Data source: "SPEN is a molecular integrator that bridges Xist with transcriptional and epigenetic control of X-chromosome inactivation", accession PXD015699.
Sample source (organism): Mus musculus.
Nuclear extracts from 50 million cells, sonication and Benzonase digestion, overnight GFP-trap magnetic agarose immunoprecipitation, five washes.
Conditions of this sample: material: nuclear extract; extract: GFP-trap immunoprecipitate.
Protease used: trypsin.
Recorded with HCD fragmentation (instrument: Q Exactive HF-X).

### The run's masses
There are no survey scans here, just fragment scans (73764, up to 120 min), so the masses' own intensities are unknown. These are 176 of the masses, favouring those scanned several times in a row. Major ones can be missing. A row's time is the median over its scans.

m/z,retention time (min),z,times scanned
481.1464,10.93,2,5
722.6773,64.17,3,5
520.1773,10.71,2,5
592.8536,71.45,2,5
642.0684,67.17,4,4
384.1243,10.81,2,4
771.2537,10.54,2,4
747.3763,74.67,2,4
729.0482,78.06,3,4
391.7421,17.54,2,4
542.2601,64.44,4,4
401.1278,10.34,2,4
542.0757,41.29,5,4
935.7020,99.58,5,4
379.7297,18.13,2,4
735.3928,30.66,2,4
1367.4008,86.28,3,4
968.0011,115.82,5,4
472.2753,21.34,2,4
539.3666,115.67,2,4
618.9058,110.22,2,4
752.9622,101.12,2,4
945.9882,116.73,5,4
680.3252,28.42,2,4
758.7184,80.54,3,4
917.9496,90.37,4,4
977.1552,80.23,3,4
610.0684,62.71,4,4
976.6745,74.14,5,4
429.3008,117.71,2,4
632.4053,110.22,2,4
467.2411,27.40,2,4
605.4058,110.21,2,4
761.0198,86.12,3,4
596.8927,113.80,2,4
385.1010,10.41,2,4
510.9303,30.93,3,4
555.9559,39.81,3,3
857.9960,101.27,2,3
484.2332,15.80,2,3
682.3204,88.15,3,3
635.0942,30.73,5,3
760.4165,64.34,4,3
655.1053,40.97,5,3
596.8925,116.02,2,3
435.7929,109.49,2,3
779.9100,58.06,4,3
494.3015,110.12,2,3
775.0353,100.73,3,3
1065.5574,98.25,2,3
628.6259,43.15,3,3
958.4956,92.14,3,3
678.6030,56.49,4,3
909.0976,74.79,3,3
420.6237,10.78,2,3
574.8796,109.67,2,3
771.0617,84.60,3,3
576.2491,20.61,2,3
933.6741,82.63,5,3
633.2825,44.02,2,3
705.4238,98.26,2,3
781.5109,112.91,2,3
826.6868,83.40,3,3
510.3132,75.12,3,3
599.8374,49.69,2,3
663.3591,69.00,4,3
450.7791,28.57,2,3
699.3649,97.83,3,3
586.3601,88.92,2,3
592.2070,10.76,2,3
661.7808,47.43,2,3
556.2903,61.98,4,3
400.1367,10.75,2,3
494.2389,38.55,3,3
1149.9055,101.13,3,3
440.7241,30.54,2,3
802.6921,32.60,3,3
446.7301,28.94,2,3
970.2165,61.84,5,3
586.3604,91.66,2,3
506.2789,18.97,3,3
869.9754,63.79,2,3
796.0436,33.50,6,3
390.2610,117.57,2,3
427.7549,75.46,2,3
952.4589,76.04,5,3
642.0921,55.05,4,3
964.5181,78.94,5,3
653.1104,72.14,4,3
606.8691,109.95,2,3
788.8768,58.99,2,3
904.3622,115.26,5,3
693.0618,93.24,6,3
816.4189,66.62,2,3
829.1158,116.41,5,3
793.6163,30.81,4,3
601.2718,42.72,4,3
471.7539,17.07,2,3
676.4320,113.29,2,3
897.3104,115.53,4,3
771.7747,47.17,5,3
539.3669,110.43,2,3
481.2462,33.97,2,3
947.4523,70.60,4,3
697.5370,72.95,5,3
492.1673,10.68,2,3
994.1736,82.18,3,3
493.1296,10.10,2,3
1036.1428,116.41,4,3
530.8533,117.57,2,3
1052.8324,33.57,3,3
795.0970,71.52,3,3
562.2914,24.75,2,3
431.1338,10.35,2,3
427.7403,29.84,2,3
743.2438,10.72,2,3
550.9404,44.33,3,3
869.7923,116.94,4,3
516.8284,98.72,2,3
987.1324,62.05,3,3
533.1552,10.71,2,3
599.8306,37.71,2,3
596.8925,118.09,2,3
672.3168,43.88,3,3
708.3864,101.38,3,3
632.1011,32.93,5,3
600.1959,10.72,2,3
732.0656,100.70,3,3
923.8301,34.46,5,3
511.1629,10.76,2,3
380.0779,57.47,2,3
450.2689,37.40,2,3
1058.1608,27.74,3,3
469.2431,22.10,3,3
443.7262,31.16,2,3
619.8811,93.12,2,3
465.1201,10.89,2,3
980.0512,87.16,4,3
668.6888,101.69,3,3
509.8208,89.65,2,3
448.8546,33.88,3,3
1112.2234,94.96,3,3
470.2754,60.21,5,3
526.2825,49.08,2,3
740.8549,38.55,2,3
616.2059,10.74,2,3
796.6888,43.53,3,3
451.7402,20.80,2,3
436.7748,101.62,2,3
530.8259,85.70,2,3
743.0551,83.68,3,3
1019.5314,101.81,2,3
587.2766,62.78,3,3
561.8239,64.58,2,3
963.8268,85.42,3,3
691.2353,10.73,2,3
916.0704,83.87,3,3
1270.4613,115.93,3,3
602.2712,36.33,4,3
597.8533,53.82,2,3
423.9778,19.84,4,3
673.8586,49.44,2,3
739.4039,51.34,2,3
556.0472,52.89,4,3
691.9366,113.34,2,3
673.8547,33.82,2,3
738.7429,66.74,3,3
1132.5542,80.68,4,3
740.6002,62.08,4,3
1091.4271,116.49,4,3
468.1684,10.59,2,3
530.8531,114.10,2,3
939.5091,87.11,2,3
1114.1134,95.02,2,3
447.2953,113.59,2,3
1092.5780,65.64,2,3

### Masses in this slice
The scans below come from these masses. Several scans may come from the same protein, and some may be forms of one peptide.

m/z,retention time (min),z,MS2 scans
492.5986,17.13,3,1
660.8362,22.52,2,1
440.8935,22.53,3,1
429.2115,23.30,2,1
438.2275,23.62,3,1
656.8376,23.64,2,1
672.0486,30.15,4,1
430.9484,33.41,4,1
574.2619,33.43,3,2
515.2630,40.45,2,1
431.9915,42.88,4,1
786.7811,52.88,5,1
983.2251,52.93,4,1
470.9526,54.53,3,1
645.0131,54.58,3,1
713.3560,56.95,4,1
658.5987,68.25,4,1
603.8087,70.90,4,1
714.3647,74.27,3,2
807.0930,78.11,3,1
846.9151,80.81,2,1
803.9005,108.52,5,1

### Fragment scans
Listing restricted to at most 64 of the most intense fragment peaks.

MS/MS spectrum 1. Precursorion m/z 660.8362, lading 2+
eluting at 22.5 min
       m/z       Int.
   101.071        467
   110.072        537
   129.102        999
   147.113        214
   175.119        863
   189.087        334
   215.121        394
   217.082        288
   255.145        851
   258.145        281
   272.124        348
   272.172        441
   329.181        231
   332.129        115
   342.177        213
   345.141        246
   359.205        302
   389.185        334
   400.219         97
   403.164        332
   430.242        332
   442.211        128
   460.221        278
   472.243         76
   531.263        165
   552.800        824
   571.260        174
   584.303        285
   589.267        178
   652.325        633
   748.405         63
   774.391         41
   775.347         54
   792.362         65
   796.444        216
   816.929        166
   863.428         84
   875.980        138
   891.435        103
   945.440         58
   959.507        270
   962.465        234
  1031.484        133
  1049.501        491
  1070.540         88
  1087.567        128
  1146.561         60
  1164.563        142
Proposed sequence: SEQYRQVASPR (confidence 99%)
Fragment ions: 101.07 is Q immonium; 175.12 is y_1; 189.09 is a_2; 217.08 is b_2; 255.15 is y_2-NH3; 258.15 is VAS internal; 272.17 is y_2; 342.18 is y_3-NH3; 345.14 is b_3; 359.21 is y_3; 430.24 is y_4; 552.80 is y_9^2; 652.33 is p-NH3^2; 792.36 is b_6; 796.44 is y_7-NH3; 891.44 is b_7; 945.44 is b_8-NH3; 959.51 is y_8-NH3; 962.47 is b_8; 1031.48 is b_9-H2O; 1049.50 is b_9; 1087.57 is y_9-NH3; 1146.56 is b_10

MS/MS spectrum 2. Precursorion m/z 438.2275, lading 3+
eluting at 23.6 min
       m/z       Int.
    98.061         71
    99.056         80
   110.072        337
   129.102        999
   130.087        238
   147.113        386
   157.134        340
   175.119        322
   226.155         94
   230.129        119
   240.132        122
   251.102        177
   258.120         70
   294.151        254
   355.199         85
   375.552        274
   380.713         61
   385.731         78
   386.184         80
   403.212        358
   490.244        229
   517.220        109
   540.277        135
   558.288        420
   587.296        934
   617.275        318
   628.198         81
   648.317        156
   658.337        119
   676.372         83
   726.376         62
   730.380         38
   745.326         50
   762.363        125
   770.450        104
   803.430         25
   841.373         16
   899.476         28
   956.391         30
Proposed sequence: AKEATGPAPSPMR (confidence 98%)
Fragment ions: 175.12 is y_1; 294.15 is y_5^2; 386.18 is y_3-NH3; 403.21 is y_3; 490.24 is y_4; 540.28 is b_6-H2O; 558.29 is b_6; 587.30 is y_5; 658.34 is y_6; 726.38 is b_8

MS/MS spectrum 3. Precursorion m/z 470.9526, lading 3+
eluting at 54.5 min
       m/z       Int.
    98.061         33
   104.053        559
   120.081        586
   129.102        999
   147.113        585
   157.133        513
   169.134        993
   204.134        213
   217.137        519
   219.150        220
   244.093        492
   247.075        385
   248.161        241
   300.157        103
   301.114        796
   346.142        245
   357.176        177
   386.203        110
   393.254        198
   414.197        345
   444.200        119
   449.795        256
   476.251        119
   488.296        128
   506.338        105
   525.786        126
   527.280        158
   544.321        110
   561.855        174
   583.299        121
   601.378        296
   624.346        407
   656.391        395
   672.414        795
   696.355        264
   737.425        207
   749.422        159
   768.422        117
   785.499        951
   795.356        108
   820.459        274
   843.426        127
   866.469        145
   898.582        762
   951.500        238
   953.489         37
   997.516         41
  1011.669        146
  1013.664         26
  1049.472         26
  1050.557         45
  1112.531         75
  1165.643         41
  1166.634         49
Proposed sequence: VGDQILLAIRGQK (confidence 99%)
Fragment ions: 129.10 is a_2; 147.11 is y_1; 301.11 is GDQ internal; 357.18 is DQI internal; 393.25 is y_7^2; 414.20 is GDQI internal; 449.80 is y_8^2; 488.30 is y_4; 506.34 is y_9^2; 561.86 is y_10-NH3^2; 601.38 is y_5; 656.39 is y_12^2; 672.41 is y_6; 785.50 is y_7; 898.58 is y_8; 1011.67 is y_9

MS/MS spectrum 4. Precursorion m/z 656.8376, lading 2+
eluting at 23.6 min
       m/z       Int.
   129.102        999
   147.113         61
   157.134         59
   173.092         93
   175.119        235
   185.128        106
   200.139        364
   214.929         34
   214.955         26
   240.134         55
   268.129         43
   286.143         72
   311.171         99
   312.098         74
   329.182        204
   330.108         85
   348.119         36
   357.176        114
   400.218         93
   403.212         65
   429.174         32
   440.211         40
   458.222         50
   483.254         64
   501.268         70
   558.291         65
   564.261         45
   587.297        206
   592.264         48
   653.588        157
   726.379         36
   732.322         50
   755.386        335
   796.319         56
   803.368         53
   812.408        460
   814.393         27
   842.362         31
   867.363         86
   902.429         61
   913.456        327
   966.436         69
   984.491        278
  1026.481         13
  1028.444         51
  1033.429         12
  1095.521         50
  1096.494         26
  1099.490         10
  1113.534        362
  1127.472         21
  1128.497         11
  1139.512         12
The same neutral mass as scan 2, at another charge and at about the same time. The peaks in common include that scan's b_6, b_8, y_1, y_3 and y_5.
Proposed sequence: AKEATGPAPSPMR (confidence 99%)
Fragment ions: 173.09 is AT internal; 175.12 is y_1; 200.14 is b_2; 311.17 is b_3-H2O; 329.18 is b_3; 400.22 is b_4; 403.21 is y_3; 483.25 is b_5-H2O; 501.27 is b_5; 558.29 is b_6; 587.30 is y_5; 726.38 is b_8; 755.39 is y_7; 812.41 is y_8; 913.46 is y_9; 984.49 is y_10; 1095.52 is y_11-H2O; 1113.53 is y_11

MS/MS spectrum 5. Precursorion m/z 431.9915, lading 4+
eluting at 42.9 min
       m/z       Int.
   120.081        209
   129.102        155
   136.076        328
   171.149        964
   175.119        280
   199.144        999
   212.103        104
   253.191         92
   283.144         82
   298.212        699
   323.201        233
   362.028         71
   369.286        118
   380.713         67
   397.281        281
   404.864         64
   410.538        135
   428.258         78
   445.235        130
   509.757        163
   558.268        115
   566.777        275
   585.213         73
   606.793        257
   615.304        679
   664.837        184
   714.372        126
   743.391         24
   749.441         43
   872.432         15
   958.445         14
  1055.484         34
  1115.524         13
Proposed sequence: VVVVVPNEEDWKRR (confidence 99%)
Fragment ions: 171.15 is a_2; 175.12 is y_1; 199.14 is b_2; 212.10 is PN internal; 298.21 is b_3; 323.20 is y_4^2; 369.29 is a_4; 380.71 is y_5^2; 397.28 is b_4; 410.54 is y_9^3; 445.24 is y_6^2; 509.76 is y_7^2; 558.27 is y_8-NH3^2; 566.78 is y_8^2; 585.21 is PNEED internal; 606.79 is y_9-NH3^2; 615.30 is y_9^2; 664.84 is y_10^2; 714.37 is y_11^2; 743.39 is y_5-NH3; 872.43 is y_6-NH3; 1115.52 is y_8-NH3

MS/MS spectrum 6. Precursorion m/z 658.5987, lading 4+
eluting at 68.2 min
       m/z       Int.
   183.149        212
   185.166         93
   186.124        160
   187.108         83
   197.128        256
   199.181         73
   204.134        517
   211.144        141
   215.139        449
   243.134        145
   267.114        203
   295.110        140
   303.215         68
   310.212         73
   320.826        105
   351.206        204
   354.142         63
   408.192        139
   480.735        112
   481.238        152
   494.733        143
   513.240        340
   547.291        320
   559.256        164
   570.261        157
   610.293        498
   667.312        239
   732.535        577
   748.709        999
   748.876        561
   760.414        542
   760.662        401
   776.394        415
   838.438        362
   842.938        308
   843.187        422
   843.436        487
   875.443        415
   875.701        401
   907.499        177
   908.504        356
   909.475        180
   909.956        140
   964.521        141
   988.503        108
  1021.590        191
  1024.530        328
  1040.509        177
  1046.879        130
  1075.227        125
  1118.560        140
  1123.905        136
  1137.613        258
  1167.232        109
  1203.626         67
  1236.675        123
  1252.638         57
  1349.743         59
Proposed sequence: ELISGHGFAQNQLVIWKYPTMAK (confidence 90%)
Fragment ions: 215.14 is a_2; 243.13 is b_2; 547.29 is y_5; 838.44 is y_7; 1024.53 is y_8; 1040.51 is b_10; 1137.61 is y_9; 1236.68 is y_10; 1349.74 is y_11

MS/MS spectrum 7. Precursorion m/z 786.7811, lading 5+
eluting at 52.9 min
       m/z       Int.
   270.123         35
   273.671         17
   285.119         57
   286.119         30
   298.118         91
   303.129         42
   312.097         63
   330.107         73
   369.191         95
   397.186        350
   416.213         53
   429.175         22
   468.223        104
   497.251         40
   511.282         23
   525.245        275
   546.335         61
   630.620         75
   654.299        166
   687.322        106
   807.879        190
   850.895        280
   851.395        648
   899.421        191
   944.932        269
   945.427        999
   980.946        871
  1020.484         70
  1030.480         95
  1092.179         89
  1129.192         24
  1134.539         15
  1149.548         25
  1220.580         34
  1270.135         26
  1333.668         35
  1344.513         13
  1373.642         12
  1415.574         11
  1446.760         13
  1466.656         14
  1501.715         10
Proposed sequence: SGSALLQSQSSTEDPKDEPTELKQDSEDLATHSSALK (confidence 60%)
Fragment ions: 285.12 is b_4-H2O; 303.13 is b_4; 416.21 is b_5; 511.28 is b_6-H2O; 687.32 is y_13^2; 1134.54 is y_31^3; 1270.14 is y_23^2; 1373.64 is y_13; 1501.72 is y_14

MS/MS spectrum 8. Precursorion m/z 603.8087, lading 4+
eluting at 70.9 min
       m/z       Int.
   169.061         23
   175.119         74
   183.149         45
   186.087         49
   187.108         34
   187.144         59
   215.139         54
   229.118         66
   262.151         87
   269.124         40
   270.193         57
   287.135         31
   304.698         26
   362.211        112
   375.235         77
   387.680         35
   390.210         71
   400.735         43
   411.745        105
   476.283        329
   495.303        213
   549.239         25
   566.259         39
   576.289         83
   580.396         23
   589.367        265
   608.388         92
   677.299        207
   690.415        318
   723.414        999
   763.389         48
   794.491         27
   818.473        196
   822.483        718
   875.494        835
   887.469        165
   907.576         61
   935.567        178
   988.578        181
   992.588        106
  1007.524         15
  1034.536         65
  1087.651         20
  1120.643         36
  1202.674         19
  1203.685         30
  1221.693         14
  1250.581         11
Proposed sequence: DRYGGQPLFSEKFPTLWSGAR (confidence 90%)
Fragment ions: 175.12 is y_1; 387.68 is b_7^2; 390.21 is y_4; 549.24 is b_5; 576.29 is y_5; 677.30 is b_6; 887.47 is y_8; 1034.54 is y_9; 1250.58 is b_11
Apparently also in the isolation window: RLPGAIDVIGQTITISR, charge 3, m/z 604.02; its peaks: 262.15 is y_2; 270.19 is b_2; 375.24 is y_3; 476.28 is y_4; 495.30 is b_5; 589.37 is y_5; 608.39 is b_6; 690.42 is y_6; 723.41 is b_7; 818.47 is y_7; 822.48 is b_8; 875.49 is y_8; 935.57 is b_9; 988.58 is y_9; 992.59 is b_10; 1087.65 is y_10; 1120.64 is b_11; 1202.67 is y_11; 1221.69 is b_12

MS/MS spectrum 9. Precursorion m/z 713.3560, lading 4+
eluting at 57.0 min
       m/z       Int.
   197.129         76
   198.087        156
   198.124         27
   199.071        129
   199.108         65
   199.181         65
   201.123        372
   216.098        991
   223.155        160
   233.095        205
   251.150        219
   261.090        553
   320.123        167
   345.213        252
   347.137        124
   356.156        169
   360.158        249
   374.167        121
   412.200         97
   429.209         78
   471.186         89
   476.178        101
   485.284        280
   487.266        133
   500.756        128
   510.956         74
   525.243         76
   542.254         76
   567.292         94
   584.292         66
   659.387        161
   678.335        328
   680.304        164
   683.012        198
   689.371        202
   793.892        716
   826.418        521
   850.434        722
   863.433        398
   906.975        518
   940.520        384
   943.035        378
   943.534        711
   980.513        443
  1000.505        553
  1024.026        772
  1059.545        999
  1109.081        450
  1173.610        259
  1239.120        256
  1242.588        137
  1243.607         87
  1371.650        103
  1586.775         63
Proposed sequence: SASQMEVASFLLSKENQPEDRGTPTK (confidence 99%)
Fragment ions: 198.09 is SQ-H2O internal; 199.11 is TP internal; 201.12 is LS internal; 216.10 is SQ internal; 233.10 is ME-CO internal; 261.09 is ME internal; 345.21 is y_3; 347.14 is SQM internal; 356.16 is b_4-H2O; 360.16 is MEV internal; 374.17 is b_4; 476.18 is SQME internal; 500.76 is y_9^2; 567.29 is y_15^3; 659.39 is y_6; 793.89 is y_14^2; 826.42 is y_22^3; 850.43 is y_15^2; 906.98 is y_16^2; 980.51 is y_17^2; 1000.51 is y_9; 1024.03 is y_18^2; 1059.55 is y_19^2; 1109.08 is y_20^2; 1173.61 is y_21^2; 1239.12 is y_22^2; 1371.65 is y_12; 1586.78 is y_14

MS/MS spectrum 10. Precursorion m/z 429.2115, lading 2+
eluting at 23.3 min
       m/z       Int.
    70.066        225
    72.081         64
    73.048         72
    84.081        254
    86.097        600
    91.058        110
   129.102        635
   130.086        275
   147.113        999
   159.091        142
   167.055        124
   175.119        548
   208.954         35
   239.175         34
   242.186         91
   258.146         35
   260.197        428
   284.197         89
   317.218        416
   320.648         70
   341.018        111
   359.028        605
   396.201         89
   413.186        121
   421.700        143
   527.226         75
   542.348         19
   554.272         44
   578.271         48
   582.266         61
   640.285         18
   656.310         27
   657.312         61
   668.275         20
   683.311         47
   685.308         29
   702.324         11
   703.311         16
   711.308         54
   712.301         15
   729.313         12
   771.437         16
Proposed sequence: not identified

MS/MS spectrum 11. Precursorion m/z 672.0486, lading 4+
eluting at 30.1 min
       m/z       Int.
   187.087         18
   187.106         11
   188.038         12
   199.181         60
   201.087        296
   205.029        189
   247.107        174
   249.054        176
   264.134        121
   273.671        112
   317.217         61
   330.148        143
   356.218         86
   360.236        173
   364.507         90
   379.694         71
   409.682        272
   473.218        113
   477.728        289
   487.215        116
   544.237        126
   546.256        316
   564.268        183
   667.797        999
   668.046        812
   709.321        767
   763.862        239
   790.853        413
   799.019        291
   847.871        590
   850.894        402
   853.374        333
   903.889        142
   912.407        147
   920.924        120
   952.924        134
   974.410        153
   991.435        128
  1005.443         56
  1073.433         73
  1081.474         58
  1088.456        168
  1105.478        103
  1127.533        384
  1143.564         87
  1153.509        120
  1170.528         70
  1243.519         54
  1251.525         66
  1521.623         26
Proposed sequence: QYNRDWQNYYYHHQQDRDR (confidence 90%)
Fragment ions: 264.13 is a_2; 330.15 is b_5-H2O^2; 364.51 is y_8^3; 473.22 is y_10^3; 477.73 is y_7^2; 487.22 is b_7-H2O^2; 546.26 is y_8^2; 667.80 is p-NH3^4; 668.05 is p-NH3^4 13C; 709.32 is y_10^2; 790.85 is y_11^2; 847.87 is y_12^2; 974.41 is b_7-NH3; 991.44 is b_7; 1088.46 is b_8-NH3; 1105.48 is b_8; 1251.53 is b_9-NH3

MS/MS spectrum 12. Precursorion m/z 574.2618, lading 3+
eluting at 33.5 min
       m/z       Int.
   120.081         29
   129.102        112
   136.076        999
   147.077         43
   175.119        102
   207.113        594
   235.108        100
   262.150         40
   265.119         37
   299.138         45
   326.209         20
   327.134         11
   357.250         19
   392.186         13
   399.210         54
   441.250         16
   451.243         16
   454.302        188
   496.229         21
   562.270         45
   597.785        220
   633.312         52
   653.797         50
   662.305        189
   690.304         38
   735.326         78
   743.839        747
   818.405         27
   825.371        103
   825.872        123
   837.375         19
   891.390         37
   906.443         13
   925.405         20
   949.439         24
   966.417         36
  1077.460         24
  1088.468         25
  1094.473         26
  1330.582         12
Proposed sequence: AYYEFREEAYHSR (confidence 99%)
Fragment ions: 120.08 is F immonium; 136.08 is Y immonium; 175.12 is y_1; 207.11 is a_2; 235.11 is b_2; 262.15 is y_2; 299.14 is YY-CO internal; 327.13 is YY internal; 399.21 is y_3; 496.23 is y_11^3; 562.27 is y_4; 597.79 is y_9^2; 633.31 is y_5; 653.80 is y_10-NH3^2; 662.31 is y_10^2; 735.33 is y_11-NH3^2; 743.84 is y_11^2; 825.37 is y_12^2; 825.87 is y_12^2 13C; 891.39 is y_7; 1088.47 is b_8

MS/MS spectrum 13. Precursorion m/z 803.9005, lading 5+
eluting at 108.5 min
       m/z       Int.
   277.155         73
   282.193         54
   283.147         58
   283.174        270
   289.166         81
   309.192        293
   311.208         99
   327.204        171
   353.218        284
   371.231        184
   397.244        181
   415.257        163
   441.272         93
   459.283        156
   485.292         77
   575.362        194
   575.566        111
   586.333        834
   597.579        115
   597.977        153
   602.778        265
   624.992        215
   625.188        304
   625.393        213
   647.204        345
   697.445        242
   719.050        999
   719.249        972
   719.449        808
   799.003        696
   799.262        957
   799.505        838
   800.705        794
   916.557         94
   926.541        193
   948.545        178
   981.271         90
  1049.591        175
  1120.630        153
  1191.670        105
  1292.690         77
Proposed sequence: no confident match

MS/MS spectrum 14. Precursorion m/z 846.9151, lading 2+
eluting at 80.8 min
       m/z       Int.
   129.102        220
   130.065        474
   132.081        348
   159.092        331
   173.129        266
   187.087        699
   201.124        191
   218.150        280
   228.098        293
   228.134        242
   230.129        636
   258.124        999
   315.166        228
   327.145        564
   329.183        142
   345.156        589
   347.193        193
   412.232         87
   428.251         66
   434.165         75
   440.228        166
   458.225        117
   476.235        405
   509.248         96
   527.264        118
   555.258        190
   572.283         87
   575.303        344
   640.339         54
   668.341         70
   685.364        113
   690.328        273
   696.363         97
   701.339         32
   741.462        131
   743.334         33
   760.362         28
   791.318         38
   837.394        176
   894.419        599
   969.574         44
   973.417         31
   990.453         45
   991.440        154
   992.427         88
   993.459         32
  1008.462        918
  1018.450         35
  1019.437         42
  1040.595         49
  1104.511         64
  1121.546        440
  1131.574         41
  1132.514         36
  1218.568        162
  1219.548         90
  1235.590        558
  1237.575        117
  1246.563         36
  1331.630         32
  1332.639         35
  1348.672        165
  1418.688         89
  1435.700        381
Proposed sequence: AWSLNLNGFDVEEAK (confidence 99%)
Fragment ions: 129.10 is y_1-H2O; 159.09 is W immonium; 201.12 is y_2-NH3; 218.15 is y_2; 228.13 is LN internal; 230.13 is a_2; 258.12 is b_2; 315.17 is SLN internal; 327.15 is b_3-H2O; 329.18 is y_3-H2O; 345.16 is b_3; 347.19 is y_3; 428.25 is SLNL internal; 434.17 is NGFD internal; 440.23 is b_4-H2O; 458.23 is y_4-H2O; 476.24 is y_4; 555.26 is b_5-NH3; 572.28 is b_5; 575.30 is y_5; 668.34 is b_6-NH3; 685.36 is b_6; 690.33 is y_6; 837.39 is y_7; 894.42 is y_8; 990.45 is y_9-H2O; 991.44 is y_9-NH3; 1008.46 is y_9; 1104.51 is y_10-NH3; 1121.55 is y_10; 1218.57 is y_11-NH3; 1235.59 is y_11; 1348.67 is y_12; 1418.69 is y_13-NH3; 1435.70 is y_13

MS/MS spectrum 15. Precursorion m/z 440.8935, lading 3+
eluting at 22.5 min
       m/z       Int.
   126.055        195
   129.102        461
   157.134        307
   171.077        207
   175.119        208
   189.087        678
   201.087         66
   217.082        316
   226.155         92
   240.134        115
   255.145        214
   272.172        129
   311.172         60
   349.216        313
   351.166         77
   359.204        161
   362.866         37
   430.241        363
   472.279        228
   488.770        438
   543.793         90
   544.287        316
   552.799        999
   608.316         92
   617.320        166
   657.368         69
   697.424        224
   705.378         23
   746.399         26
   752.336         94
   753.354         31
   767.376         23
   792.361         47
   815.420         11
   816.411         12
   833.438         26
Same neutral mass as scan 1, in a different charge state and at about the same time. The peaks in common include scan 1's b_2, b_6, y_1, y_2, y_3, y_4 and y_9^2.
Proposed sequence: SEQYRQVASPR (confidence 99%)
Fragment ions: 175.12 is y_1; 189.09 is a_2; 217.08 is b_2; 255.15 is y_2-NH3; 272.17 is y_2; 359.20 is y_3; 430.24 is y_4; 488.77 is y_8^2; 543.79 is y_9-H2O^2; 544.29 is y_9-NH3^2; 552.80 is y_9^2; 608.32 is y_10-H2O^2; 617.32 is y_10^2; 657.37 is y_6; 792.36 is b_6

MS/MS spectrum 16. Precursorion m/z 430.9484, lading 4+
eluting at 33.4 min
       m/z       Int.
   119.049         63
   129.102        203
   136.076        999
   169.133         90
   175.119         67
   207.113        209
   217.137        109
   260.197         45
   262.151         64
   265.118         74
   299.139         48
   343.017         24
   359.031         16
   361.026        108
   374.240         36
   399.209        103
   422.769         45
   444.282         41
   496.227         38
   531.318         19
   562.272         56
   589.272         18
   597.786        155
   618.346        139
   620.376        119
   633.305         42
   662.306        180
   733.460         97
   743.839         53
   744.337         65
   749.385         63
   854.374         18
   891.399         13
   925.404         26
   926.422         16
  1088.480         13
The same neutral mass as scan 12, in a different charge state and at about the same time. Recurring here: scan 12's y_3, y_4, y_5, y_7, y_9^2, y_10^2, y_11^2 and y_11^3.
Proposed sequence: AYYEFREEAYHSR (confidence 99%)
Fragment ions: 136.08 is Y immonium; 175.12 is y_1; 207.11 is a_2; 262.15 is y_2; 399.21 is y_3; 496.23 is y_11^3; 562.27 is y_4; 589.27 is y_9-NH3^2; 597.79 is y_9^2; 633.31 is y_5; 662.31 is y_10^2; 743.84 is y_11^2; 744.34 is y_6-H2O; 891.40 is y_7

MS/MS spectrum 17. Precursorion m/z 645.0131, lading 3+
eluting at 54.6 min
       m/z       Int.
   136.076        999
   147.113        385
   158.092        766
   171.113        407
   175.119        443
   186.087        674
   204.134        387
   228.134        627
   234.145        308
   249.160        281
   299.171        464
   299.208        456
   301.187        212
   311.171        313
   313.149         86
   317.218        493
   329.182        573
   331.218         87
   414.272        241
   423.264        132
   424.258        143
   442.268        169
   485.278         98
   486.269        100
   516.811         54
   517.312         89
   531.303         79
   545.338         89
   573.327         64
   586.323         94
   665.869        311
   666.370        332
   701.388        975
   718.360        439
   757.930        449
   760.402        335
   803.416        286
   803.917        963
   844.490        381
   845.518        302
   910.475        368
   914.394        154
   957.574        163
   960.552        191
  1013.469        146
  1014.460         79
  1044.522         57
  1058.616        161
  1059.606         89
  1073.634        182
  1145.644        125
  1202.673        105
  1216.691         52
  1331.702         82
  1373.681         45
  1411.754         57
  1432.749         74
Proposed sequence: LGGVSSTEELDIRTLQSK (confidence 99%)
Fragment ions: 147.11 is y_1; 171.11 is b_2; 228.13 is b_3; 234.15 is y_2; 311.17 is LQS-H2O internal; 329.18 is LQS internal; 423.26 is y_7^2; 486.27 is DIRT internal; 760.40 is y_13^2; 803.92 is y_14^2; 845.52 is y_7; 910.48 is y_17^2; 960.55 is y_8; 1073.63 is y_9; 1202.67 is y_10

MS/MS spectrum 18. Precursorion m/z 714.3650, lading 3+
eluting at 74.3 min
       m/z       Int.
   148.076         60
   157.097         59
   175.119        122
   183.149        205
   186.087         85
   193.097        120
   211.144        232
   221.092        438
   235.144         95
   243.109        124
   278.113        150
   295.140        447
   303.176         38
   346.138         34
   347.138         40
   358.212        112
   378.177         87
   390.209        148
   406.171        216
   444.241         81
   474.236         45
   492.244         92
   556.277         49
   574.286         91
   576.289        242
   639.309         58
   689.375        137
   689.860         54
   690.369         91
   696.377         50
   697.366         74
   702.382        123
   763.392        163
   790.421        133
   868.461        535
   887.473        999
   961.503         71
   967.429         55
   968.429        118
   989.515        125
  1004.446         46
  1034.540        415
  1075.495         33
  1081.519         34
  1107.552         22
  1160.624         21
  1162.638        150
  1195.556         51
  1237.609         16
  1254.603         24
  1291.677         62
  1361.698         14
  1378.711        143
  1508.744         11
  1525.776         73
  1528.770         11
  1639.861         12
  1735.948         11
Against scan 8, this peptide measures about 271.13 Da lighter. Shared peaks include scan 8's y_1, y_4, y_5, y_8 and y_9. Moved by the same mass: scan 8's b_5 to 278.11 (b_3 here), b_6 to 406.17 (b_4 here).
Proposed sequence: YGGQPLFSEKFPTLWSGAR (confidence 99%)
Fragment ions: 175.12 is y_1; 183.15 is PL-CO internal; 186.09 is GQ internal; 193.10 is a_2; 211.14 is PL internal; 221.09 is b_2; 243.11 is GGQ internal; 278.11 is b_3; 303.18 is y_3; 358.21 is PLF internal; 378.18 is a_4; 390.21 is y_4; 406.17 is b_4; 444.24 is y_8^2; 492.24 is FSEK internal; 574.29 is PLFSE internal; 576.29 is y_5; 689.38 is y_6; 689.86 is y_12^2; 702.38 is PLFSEK internal; 790.42 is y_7; 868.46 is y_15^2; 887.47 is y_8; 989.52 is y_18^2; 1034.54 is y_9; 1107.55 is b_10; 1162.64 is y_10; 1291.68 is y_11; 1378.71 is y_12; 1508.74 is y_13-NH3; 1525.78 is y_13

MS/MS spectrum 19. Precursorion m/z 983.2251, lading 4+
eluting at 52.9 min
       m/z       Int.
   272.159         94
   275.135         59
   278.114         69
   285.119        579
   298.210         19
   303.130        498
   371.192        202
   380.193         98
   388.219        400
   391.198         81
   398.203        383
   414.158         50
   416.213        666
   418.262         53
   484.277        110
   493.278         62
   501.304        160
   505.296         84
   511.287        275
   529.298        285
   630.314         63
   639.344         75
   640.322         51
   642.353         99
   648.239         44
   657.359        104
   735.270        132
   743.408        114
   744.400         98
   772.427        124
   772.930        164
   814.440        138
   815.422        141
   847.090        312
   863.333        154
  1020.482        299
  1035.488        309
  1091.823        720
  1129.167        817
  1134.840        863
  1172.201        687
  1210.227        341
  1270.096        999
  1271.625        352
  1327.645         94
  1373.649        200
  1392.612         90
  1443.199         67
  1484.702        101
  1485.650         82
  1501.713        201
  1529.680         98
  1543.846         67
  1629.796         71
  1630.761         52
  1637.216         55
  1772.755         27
Proposed sequence: SGSALLQSQSSTEDPKDEPTELKQDSEDLATHSSALK (confidence 90%)
Fragment ions: 272.16 is SAL internal; 275.14 is a_4; 285.12 is b_4-H2O; 298.21 is ALL internal; 303.13 is b_4; 388.22 is a_5; 391.20 is y_11^3; 398.20 is b_5-H2O; 416.21 is b_5; 418.26 is y_4; 501.30 is a_6; 505.30 is y_5; 511.29 is b_6-H2O; 529.30 is b_6; 639.34 is b_7-H2O; 640.32 is b_7-NH3; 642.35 is y_6; 657.36 is b_7; 743.41 is y_7; 744.40 is b_8; 814.44 is y_8; 815.42 is y_15^2; 847.09 is y_23^3; 1270.10 is b_24-H2O^2; 1327.65 is y_24^2; 1373.65 is y_13; 1484.70 is y_14-NH3; 1501.71 is y_14; 1629.80 is y_15

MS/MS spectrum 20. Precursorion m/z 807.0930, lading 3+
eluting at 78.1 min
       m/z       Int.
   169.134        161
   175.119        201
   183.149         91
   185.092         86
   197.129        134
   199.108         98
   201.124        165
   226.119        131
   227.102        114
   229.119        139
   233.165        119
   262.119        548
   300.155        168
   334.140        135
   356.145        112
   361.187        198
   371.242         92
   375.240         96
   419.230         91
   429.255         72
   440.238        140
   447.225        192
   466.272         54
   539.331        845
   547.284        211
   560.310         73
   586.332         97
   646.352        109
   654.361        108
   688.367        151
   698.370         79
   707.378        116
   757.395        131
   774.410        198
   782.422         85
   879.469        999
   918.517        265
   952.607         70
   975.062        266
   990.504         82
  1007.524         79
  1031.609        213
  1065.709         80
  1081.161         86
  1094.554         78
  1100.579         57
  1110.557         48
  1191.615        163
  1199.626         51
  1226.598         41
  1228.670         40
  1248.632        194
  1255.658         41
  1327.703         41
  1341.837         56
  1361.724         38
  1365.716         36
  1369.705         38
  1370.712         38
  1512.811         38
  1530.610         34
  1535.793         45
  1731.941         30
Proposed sequence: LDAFLQPVSSLGPSQPQDPAPVR (confidence 99%)
Fragment ions: 169.13 is PV-CO internal; 175.12 is y_1; 185.09 is PS internal; 197.13 is PV internal; 201.12 is a_2; 226.12 is QP internal; 229.12 is b_2; 300.16 is b_3; 334.14 is DAF internal; 371.24 is y_3; 419.23 is a_4; 440.24 is y_8^2; 447.23 is b_4; 539.33 is y_5; 560.31 is b_5; 654.36 is y_6; 688.37 is b_6; 707.38 is y_20^3; 782.42 is y_7; 879.47 is y_8; 990.50 is y_9-NH3; 1007.52 is y_9; 1094.55 is y_10; 1191.62 is y_11; 1228.67 is b_12; 1248.63 is y_12; 1361.72 is y_13; 1535.79 is y_15

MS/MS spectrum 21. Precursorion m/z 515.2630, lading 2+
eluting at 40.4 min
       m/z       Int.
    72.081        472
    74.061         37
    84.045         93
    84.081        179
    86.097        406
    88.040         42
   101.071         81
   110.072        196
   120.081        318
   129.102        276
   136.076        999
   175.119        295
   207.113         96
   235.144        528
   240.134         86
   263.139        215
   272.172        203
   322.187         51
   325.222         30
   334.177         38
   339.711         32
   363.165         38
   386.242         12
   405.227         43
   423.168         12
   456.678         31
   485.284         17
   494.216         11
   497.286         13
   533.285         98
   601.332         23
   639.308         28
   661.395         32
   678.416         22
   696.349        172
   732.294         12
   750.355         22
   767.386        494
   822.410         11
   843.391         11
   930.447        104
Proposed sequence: VYAYQMVR (confidence 99%)
Fragment ions: 72.08 is V immonium; 84.05 is Q-NH3 immonium; 101.07 is Q immonium; 136.08 is Y immonium; 175.12 is y_1; 235.14 is a_2; 263.14 is b_2; 334.18 is b_3; 363.17 is AYQ internal; 405.23 is y_3; 423.17 is YQM internal; 533.29 is y_4; 696.35 is y_5; 750.36 is y_6-NH3; 767.39 is y_6; 930.45 is y_7

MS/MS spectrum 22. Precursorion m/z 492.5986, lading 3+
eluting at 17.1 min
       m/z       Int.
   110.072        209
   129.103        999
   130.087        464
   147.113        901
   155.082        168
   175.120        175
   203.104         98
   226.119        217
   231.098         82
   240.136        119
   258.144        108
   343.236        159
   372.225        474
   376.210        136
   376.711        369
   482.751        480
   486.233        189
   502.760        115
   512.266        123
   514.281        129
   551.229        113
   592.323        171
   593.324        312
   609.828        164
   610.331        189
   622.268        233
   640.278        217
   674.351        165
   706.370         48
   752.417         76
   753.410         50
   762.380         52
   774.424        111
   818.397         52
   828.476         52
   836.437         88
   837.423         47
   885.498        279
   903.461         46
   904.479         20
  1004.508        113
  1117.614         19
Proposed sequence: KETITESAGRQQK (confidence 99%)
Fragment ions: 129.10 is y_1-H2O; 130.09 is y_1-NH3; 147.11 is y_1; 240.14 is b_2-H2O; 258.14 is b_2; 502.76 is y_9^2; 609.83 is y_11^2; 610.33 is y_11^2 13C; 674.35 is y_12^2; 774.42 is y_7; 903.46 is y_8; 1004.51 is y_9; 1117.61 is y_10

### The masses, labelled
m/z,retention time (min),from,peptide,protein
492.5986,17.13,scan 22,KETITESAGRQQK,Tmco1
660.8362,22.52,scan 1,SEQYRQVASPR,Zic2
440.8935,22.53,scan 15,SEQYRQVASPR,Zic2
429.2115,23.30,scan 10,unassigned,-
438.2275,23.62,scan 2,AKEATGPAPSPMR,Cdc20
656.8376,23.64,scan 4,AKEATGPAPSPMR,Cdc20
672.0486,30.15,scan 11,QYNRDWQNYYYHHQQDRDR,Hnrnpul2
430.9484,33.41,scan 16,AYYEFREEAYHSR,Hnrnpul2
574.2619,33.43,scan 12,AYYEFREEAYHSR,Hnrnpul2
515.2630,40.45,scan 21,VYAYQMVR,Mlh1
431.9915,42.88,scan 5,VVVVVPNEEDWKRR,Hnrnpul2
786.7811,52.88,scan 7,SGSALLQSQSSTEDPKDEPTELKQDSEDLATHSSALK (uncertain),"Rnf20, if the peptide is right"
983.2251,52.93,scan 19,SGSALLQSQSSTEDPKDEPTELKQDSEDLATHSSALK,Rnf20
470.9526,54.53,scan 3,VGDQILLAIRGQK,Mrpl14
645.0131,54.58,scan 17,LGGVSSTEELDIRTLQSK,Rnf20
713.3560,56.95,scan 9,SASQMEVASFLLSKENQPEDRGTPTK,Cdc20
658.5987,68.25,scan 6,ELISGHGFAQNQLVIWKYPTMAK,Cdc20
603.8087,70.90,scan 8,DRYGGQPLFSEKFPTLWSGAR,Hnrnpul2
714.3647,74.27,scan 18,YGGQPLFSEKFPTLWSGAR,Hnrnpul2
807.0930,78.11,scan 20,LDAFLQPVSSLGPSQPQDPAPVR,Mlh1
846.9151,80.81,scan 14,AWSLNLNGFDVEEAK,Cdc20
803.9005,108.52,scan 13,unassigned,-

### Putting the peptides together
- Scans 2, 4, 6, 9 and 14: 4 peptides of Cell division cycle protein 20 homolog (Cdc20, Q9JJ66). These scans cover residues 32-44, 84-109, 115-129 and 413-435 of its 499 residues.
- Scans 5, 8, 11, 12, 16 and 18: 5 peptides of Heterogeneous nuclear ribonucleoprotein U-like protein 2 (Hnrnpul2, Q00PI9). These scans cover residues 211-223, 260-280, 557-570 and 715-733 of its 745 residues.
- Scans 17 and 19: 2 peptides of E3 ubiquitin-protein ligase BRE1A (Rnf20, Q5DTM8). These scans cover residues 37-54 and 515-551 of its 973 residues. Scan 7 may belong here too.
- Scans 20 and 21: 2 peptides of DNA mismatch repair protein Mlh1 (Mlh1, Q9JK91). These scans cover residues 378-385 and 393-415 of its 760 residues.